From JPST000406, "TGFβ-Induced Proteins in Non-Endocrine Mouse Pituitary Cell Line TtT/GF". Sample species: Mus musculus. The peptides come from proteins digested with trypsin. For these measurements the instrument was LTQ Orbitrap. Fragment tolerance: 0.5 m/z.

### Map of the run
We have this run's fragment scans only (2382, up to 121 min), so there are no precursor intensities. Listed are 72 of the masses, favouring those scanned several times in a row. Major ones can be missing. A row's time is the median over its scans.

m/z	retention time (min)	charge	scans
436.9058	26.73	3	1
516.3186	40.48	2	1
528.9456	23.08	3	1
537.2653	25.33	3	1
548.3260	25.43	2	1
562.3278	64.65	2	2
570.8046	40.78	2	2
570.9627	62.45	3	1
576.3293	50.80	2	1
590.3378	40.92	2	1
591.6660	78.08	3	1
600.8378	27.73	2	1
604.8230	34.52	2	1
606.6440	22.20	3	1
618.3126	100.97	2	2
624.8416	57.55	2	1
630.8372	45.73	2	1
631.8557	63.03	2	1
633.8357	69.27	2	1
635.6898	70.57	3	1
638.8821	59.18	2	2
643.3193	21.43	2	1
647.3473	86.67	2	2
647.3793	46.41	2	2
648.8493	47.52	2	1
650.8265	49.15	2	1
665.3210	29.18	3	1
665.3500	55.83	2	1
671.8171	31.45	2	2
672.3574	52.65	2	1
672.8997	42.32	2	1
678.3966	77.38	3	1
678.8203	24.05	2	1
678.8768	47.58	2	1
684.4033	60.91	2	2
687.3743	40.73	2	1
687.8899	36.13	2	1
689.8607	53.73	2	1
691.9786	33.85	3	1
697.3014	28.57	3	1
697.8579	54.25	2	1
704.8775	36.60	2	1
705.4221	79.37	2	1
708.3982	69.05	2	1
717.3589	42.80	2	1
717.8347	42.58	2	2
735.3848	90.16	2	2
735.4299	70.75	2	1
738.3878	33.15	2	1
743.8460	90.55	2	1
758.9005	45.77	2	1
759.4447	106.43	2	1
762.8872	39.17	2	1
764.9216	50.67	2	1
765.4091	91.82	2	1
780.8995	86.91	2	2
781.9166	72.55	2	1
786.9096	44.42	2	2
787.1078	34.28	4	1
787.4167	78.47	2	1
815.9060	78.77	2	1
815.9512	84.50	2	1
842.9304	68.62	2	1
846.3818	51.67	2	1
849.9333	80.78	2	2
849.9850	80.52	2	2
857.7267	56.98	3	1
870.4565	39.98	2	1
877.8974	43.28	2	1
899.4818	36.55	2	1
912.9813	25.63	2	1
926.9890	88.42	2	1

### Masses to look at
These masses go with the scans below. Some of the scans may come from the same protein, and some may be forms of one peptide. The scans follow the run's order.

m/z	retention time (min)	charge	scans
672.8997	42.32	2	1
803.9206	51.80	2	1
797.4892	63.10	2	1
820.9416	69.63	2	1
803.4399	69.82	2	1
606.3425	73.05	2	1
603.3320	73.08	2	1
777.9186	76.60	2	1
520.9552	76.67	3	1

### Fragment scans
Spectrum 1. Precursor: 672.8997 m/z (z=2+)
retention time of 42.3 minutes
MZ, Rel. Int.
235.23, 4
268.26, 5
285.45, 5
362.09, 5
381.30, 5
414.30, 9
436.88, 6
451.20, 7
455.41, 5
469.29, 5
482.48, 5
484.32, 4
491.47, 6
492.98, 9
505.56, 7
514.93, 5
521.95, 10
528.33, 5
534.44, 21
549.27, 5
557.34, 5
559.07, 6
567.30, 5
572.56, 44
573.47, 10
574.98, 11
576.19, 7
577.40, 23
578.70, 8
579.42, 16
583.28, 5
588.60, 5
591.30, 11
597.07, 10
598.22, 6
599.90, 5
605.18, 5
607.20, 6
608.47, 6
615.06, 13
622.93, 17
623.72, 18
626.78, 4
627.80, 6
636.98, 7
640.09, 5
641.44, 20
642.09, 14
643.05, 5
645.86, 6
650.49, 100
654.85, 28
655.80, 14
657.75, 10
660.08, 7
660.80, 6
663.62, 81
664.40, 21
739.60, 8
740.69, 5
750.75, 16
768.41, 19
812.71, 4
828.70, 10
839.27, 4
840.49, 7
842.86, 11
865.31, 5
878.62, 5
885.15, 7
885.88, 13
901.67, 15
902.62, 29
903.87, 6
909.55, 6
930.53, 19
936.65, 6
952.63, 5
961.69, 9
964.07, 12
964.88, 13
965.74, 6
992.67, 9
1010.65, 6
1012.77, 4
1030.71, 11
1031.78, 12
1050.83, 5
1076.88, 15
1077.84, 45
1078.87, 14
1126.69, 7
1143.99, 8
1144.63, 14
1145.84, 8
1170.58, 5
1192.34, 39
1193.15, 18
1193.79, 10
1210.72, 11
Peaks accounted for: {"268.26": "y(2)", "381.30": "y(3)", "577.40": "y(5)", "739.60": "y(6)", "902.62": "y(7)", "1031.78": "y(8)", "1144.63": "y(9)", "623.72": "y(10)(2+)", "768.41": "b(6)", "1077.84": "b(9)", "597.07": "b(10)(2+)", "1126.69": "y(9)-H2O", "663.62": "p-H2O(2+)", "1078.87": "b(9)+i"}
Rank 1: VTLEYR[+6.0201]PVIDK[+6.0201]
Estimated confidence: near certain, 99%
Runners-up: none in contention

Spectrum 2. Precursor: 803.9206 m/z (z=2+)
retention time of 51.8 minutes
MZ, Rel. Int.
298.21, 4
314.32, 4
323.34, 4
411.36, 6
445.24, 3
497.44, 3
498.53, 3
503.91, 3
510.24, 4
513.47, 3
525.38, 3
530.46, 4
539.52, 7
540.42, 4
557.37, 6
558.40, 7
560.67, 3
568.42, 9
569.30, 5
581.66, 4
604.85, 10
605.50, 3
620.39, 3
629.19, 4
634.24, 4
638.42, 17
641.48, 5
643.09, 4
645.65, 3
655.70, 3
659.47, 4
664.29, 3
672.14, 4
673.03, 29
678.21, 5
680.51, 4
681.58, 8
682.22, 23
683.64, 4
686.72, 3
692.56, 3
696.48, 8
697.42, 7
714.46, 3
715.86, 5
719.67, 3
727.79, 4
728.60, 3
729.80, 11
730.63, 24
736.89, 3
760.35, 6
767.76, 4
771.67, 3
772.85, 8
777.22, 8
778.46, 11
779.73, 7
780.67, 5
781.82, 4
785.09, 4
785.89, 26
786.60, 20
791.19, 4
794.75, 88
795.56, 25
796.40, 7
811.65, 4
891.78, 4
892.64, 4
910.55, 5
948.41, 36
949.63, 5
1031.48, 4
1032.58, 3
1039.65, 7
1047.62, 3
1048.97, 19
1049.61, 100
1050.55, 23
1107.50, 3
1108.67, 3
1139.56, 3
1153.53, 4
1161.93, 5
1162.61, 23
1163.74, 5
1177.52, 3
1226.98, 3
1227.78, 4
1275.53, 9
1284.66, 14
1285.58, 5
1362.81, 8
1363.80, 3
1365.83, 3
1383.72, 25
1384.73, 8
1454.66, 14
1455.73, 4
Peaks accounted for: {"323.34": "y(3)", "568.42": "y(5)", "948.41": "y(8)", "1049.61": "y(9)", "1162.61": "y(10)", "1275.53": "y(11)", "638.42": "y(11)(2+)", "1362.81": "y(12)", "682.22": "y(12)(2+)", "730.63": "y(13)(2+)", "445.24": "b(4)", "558.40": "b(5)", "659.47": "b(6)", "910.55": "b(8)", "1039.65": "b(9)", "1153.53": "b(10)", "1284.66": "b(11)", "1383.72": "b(12)", "1454.66": "b(13)", "1031.48": "y(9)-H2O", "673.03": "y(12)-H2O(2+)", "314.32": "b(3)-H2O", "641.48": "b(6)-H2O", "778.46": "b(7)-H2O", "892.64": "b(8)-H2O", "1365.83": "b(12)-H2O", "530.46": "a(5)", "794.75": "p-H2O(2+)", "1050.55": "y(9)+i", "1163.74": "y(10)+i", "1285.58": "b(11)+i", "1363.80": "y(12)+i", "1384.73": "b(12)+i", "1455.73": "b(13)+i"}
Rank 1: FPSLLTHNENMVAK[+6.0201]
Estimated confidence: near certain, 99%
Runners-up: none in contention

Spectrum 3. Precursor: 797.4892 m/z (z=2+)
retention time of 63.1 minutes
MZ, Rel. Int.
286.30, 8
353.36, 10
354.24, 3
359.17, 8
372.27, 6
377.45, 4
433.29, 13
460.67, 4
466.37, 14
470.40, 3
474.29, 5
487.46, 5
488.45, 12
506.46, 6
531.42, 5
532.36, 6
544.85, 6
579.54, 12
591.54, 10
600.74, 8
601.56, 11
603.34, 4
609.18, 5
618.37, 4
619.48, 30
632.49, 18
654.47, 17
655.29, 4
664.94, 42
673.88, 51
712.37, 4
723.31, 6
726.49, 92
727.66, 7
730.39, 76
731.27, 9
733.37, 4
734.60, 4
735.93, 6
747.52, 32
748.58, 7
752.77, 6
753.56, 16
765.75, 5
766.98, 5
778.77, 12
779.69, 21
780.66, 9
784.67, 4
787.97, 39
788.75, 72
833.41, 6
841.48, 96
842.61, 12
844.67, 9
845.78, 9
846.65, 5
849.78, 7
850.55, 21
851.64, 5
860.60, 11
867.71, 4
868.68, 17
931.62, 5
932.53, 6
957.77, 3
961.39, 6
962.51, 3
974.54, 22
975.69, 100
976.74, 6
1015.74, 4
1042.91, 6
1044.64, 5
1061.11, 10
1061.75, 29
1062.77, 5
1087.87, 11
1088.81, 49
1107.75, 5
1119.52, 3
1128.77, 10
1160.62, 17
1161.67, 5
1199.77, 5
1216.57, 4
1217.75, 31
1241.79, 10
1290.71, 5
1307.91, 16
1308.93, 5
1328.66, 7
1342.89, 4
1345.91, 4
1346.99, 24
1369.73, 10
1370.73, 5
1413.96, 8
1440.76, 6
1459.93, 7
Peaks accounted for: {"353.36": "y(3)", "466.37": "y(4)", "579.54": "y(5)", "726.49": "y(6)", "841.48": "y(7)", "975.69": "y(8)", "1088.81": "y(9)", "1217.75": "y(10)", "1346.99": "y(11)", "673.88": "y(11)(2+)", "1459.93": "y(12)", "730.39": "y(12)(2+)", "506.46": "b(4)", "619.48": "b(5)", "753.56": "b(6)", "868.68": "b(7)", "1015.74": "b(8)", "1128.77": "b(9)", "1241.79": "b(10)", "1342.89": "b(11)", "1413.96": "b(12)", "1199.77": "y(10)-H2O", "664.94": "y(11)-H2O(2+)", "601.56": "b(5)-H2O", "850.55": "b(7)-H2O", "591.54": "a(5)", "488.45": "b(4)-H2O or y(8)(2+)", "788.75": "p-H2O(2+)", "354.24": "y(3)+i", "727.66": "y(6)+i", "842.61": "y(7)+i", "976.74": "y(8)+i"}
Rank 1: K[+6.0201]IEEIK[+6.0201]DFLLTAR[+6.0201]
Estimated confidence: near certain, 99%
Runners-up: none in contention

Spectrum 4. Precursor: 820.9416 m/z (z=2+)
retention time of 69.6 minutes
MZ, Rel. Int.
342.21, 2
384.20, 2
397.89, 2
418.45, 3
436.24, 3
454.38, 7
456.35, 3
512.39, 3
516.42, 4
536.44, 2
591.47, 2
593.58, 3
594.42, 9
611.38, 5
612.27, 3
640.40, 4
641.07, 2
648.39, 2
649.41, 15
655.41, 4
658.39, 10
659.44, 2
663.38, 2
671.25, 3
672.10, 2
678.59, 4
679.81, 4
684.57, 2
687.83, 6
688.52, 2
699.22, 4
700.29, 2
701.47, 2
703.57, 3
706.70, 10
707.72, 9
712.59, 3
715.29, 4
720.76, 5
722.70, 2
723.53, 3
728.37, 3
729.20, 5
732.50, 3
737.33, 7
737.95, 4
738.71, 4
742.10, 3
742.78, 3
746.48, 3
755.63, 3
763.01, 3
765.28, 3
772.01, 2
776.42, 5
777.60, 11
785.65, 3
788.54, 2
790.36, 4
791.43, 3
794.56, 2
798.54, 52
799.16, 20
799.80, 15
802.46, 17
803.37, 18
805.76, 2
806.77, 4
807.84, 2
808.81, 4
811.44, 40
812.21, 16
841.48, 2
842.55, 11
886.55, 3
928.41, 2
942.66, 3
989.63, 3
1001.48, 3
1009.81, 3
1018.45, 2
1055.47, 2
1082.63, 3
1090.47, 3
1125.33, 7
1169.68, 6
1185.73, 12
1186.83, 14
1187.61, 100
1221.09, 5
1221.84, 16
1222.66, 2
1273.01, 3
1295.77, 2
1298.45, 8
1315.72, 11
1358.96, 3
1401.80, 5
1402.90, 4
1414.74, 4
Peaks accounted for: {"640.40": "y(5)", "842.55": "y(7)", "989.63": "y(8)", "1187.61": "y(10)", "594.42": "y(10)(2+)", "1315.72": "y(11)", "658.39": "y(11)(2+)", "1414.74": "y(12)", "454.38": "b(4)", "799.80": "b(7)", "886.55": "b(8)", "1001.48": "b(9)", "1169.68": "y(10)-H2O", "649.41": "y(11)-H2O(2+)", "811.44": "p-H2O(2+)"}
Rank 1: ILVQPTFSDTWATR[+6.0201]
Estimated confidence: near certain, 99%
Runners-up: none in contention

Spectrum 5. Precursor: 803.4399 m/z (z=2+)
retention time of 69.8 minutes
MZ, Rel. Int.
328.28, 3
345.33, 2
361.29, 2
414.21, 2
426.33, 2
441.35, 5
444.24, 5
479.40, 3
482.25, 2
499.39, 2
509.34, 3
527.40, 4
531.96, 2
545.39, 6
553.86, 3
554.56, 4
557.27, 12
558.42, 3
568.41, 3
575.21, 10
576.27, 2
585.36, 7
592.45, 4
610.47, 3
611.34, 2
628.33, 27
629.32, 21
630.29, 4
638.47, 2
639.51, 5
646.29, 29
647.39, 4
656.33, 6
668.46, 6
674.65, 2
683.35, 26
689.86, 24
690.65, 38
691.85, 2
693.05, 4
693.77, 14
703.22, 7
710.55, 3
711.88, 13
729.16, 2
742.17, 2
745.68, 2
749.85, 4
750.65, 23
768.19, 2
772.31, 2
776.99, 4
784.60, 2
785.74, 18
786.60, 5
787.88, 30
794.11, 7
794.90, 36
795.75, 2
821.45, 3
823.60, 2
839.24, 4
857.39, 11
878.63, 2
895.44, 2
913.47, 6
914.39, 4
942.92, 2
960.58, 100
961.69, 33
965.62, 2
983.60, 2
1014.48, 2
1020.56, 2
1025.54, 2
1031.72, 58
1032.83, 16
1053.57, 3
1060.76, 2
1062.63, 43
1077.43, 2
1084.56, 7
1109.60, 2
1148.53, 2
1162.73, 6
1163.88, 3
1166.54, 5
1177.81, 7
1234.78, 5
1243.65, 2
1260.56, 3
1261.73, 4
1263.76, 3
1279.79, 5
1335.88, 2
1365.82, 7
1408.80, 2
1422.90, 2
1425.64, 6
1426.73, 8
Peaks accounted for: {"479.40": "y(4)", "592.45": "y(5)", "960.58": "y(9)", "1031.72": "y(10)", "1162.73": "y(11)", "1263.76": "y(12)", "689.86": "y(13)(2+)", "444.24": "b(4)", "575.21": "b(5)", "646.29": "b(6)", "913.47": "b(9)", "1014.48": "b(10)", "426.33": "b(4)-H2O", "557.27": "b(5)-H2O", "628.33": "b(6)-H2O", "895.44": "b(9)-H2O", "1109.60": "b(11)-H2O", "794.90": "p-H2O(2+)", "558.42": "b(5)-H2O+i", "576.27": "b(5)+i", "647.39": "b(6)+i", "914.39": "b(9)+i", "961.69": "y(9)+i", "1032.83": "y(10)+i", "1163.88": "y(11)+i"}
Rank 1: DLNTMAPGLTIQAVR[+6.0201]
Estimated confidence: near certain, 99%
Runners-up: none in contention

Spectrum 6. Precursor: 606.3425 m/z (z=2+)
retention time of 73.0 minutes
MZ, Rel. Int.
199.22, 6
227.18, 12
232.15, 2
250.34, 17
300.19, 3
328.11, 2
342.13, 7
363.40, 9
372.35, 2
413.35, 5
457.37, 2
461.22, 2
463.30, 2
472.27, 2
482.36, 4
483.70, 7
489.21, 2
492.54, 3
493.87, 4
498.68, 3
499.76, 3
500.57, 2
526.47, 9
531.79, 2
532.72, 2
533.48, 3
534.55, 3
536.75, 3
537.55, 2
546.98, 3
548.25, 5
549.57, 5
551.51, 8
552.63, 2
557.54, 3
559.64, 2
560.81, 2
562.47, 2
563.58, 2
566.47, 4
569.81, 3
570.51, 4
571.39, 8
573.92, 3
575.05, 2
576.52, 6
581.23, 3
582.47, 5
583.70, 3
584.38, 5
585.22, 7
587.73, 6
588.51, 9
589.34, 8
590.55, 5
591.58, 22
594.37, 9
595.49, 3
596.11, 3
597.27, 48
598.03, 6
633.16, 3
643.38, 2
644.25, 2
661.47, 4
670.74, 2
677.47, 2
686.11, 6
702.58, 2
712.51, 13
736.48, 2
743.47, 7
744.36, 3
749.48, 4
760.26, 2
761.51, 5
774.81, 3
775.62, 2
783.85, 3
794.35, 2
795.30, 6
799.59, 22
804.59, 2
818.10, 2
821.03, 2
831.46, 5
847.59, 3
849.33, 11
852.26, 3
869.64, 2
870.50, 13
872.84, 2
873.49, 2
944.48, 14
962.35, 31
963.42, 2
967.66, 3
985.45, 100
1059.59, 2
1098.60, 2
Peaks accounted for: {"250.34": "y(2)", "363.40": "y(3)", "526.47": "y(4)", "712.51": "y(5)", "799.59": "y(6)", "870.50": "y(7)", "985.45": "y(8)", "1098.60": "y(9)", "227.18": "b(2)", "342.13": "b(3)", "413.35": "b(4)", "849.33": "b(7)", "962.35": "b(8)", "1059.59": "b(9)", "232.15": "y(2)-H2O", "482.36": "b(5)-H2O", "831.46": "b(7)-H2O", "944.48": "b(8)-H2O", "199.22": "a(2)", "597.27": "p-H2O(2+)", "963.42": "b(8)+i"}
Rank 1: LLDASWYLPK[+6.0201]
Estimated confidence: near certain, 99%
Runners-up: none in contention

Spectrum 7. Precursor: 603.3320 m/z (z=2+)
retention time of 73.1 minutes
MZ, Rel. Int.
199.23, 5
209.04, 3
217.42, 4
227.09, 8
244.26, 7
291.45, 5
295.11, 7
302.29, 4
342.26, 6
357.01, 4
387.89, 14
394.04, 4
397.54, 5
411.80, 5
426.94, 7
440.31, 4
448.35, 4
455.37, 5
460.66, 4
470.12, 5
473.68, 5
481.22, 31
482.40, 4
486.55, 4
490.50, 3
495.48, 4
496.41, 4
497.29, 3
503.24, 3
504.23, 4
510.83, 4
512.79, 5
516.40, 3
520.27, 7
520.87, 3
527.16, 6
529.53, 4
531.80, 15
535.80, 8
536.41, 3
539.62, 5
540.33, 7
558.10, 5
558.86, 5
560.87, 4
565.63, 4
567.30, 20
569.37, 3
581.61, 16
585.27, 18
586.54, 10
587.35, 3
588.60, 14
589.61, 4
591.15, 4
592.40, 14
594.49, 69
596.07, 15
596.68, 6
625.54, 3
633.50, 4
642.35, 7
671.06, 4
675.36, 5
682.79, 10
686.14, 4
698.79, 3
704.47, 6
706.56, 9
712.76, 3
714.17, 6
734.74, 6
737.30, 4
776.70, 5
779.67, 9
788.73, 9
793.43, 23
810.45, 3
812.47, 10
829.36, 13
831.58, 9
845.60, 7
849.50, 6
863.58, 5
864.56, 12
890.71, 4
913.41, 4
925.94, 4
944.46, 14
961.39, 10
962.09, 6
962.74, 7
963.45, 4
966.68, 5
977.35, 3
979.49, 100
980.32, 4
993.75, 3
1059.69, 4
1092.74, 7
Compared with scan 6, the neutral mass is about 6.02 Da lighter. The peaks in common include scan 6's b(2), b(3), b(7) and b(9). Shifted by that mass: that scan's y(2) to 244.26, y(4) to 520.27, y(5) to 706.56, y(6) to 793.43, y(7) to 864.56.
Peaks accounted for: {"244.26": "y(2)", "520.27": "y(4)", "706.56": "y(5)", "793.43": "y(6)", "864.56": "y(7)", "979.49": "y(8)", "227.09": "b(2)", "342.26": "b(3)", "849.50": "b(7)", "1059.69": "b(9)", "961.39": "y(8)-H2O", "481.22": "y(8)-H2O(2+)", "831.58": "b(7)-H2O", "944.46": "b(8)-H2O", "199.23": "a(2)", "594.49": "p-H2O(2+)", "980.32": "y(8)+i"}
Rank 1: LLDASWYLPK
Estimated confidence: near certain, 99%
Runners-up: none in contention

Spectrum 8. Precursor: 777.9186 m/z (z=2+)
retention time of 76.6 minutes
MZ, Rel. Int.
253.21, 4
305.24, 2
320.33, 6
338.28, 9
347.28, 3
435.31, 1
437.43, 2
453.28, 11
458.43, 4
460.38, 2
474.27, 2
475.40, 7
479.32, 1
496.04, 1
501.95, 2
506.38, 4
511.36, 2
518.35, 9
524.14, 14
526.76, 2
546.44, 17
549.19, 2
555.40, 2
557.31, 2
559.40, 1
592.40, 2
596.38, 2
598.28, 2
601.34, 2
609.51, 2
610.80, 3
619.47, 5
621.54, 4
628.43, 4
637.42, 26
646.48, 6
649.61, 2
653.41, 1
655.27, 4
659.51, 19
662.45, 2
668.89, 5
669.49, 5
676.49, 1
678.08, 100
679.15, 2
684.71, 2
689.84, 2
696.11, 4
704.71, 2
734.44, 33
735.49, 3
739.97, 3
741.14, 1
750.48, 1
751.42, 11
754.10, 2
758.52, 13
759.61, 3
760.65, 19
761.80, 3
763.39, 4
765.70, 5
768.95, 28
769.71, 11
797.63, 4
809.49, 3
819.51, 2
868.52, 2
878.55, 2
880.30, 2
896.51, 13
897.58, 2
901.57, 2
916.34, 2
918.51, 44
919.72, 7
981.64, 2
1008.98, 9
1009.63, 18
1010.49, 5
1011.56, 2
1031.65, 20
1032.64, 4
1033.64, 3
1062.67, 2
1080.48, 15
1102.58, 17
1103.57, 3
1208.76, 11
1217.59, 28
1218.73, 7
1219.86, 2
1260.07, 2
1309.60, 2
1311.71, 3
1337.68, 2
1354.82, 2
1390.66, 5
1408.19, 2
Peaks accounted for: {"347.28": "y(3)", "475.40": "y(4)", "546.44": "y(5)", "659.51": "y(6)", "758.52": "y(7)", "918.51": "y(8)", "1031.65": "y(9)", "1102.58": "y(10)", "1217.59": "y(11)", "1354.82": "y(12)", "678.08": "y(12)(2+)", "734.44": "y(13)(2+)", "338.28": "b(3)", "453.28": "b(4)", "524.14": "b(5)", "637.42": "b(6)", "896.51": "b(8)", "1009.63": "b(9)", "1080.48": "b(10)", "1208.76": "b(11)", "458.43": "y(4)-NH3", "320.33": "b(3)-H2O", "506.38": "b(5)-H2O", "619.47": "b(6)-H2O", "1062.67": "b(10)-H2O", "768.95": "p-H2O(2+)", "759.61": "y(7)+i", "897.58": "b(8)+i", "1010.49": "b(9)+i", "1032.64": "y(9)+i", "1103.57": "y(10)+i", "1218.73": "y(11)+i"}
Rank 1: SLHDALC[+57.0215]VLAQTVK
Estimated confidence: near certain, 99%
Runners-up: none in contention

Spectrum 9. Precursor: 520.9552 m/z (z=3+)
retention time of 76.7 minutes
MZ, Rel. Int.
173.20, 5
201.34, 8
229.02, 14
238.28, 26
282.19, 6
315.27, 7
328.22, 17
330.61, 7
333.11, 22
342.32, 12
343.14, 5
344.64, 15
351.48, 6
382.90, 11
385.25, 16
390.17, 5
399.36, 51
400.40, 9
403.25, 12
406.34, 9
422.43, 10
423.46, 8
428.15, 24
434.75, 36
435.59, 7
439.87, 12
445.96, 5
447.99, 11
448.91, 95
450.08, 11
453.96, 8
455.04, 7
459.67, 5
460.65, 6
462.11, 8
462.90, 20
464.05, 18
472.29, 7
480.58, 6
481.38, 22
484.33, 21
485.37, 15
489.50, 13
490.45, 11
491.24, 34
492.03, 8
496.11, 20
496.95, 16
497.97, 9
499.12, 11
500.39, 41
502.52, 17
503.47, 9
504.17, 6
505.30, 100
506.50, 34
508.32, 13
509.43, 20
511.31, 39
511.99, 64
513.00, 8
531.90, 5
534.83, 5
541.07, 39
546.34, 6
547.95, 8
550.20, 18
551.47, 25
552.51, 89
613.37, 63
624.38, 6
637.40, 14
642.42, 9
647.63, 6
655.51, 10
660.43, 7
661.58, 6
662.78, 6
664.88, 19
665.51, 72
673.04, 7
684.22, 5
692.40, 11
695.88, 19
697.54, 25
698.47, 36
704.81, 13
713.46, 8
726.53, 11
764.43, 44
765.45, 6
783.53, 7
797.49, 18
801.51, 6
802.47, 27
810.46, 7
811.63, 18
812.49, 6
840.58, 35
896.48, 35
Against scan 8, this peptide measures about 6.02 Da heavier. Recurring here: that scan's b(6) and b(8). Shifted by that mass: that scan's y(4) to 481.38, y(5) to 552.51, y(6) to 665.51, y(7) to 764.43.
Peaks accounted for: {"481.38": "y(4)", "552.51": "y(5)", "665.51": "y(6)", "764.43": "y(7)", "382.90": "y(7)(2+)", "462.90": "y(8)(2+)", "637.40": "b(6)", "797.49": "b(7)", "399.36": "b(7)(2+)", "896.48": "b(8)", "448.91": "b(8)(2+)", "505.30": "b(9)(2+)", "541.07": "b(10)(2+)", "655.51": "b(12)(2+)", "173.20": "a(2)", "765.45": "y(7)+i"}
Rank 1: SLHDALC[+57.0215]VLAQTVK[+6.0201]
Estimated confidence: near certain, 99%
Runners-up: none in contention

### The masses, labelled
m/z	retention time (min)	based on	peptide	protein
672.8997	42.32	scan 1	VTLEYR[+6.0201]PVIDK[+6.0201]	Sdha
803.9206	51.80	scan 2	FPSLLTHNENMVAK[+6.0201]	Rpl10a
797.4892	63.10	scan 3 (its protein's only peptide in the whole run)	K[+6.0201]IEEIK[+6.0201]DFLLTAR[+6.0201]	Rpl38 (rests on one peptide)
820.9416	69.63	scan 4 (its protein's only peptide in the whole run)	ILVQPTFSDTWATR[+6.0201]	Kif13b (rests on one peptide)
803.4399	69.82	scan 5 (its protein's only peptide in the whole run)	DLNTMAPGLTIQAVR[+6.0201]	Erlin1 (rests on one peptide)
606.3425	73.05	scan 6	LLDASWYLPK[+6.0201]	Mpst
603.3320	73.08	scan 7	LLDASWYLPK	Mpst
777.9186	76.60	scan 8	SLHDALC[+57.0215]VLAQTVK	Cct2
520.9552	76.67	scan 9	SLHDALC[+57.0215]VLAQTVK[+6.0201]	Cct2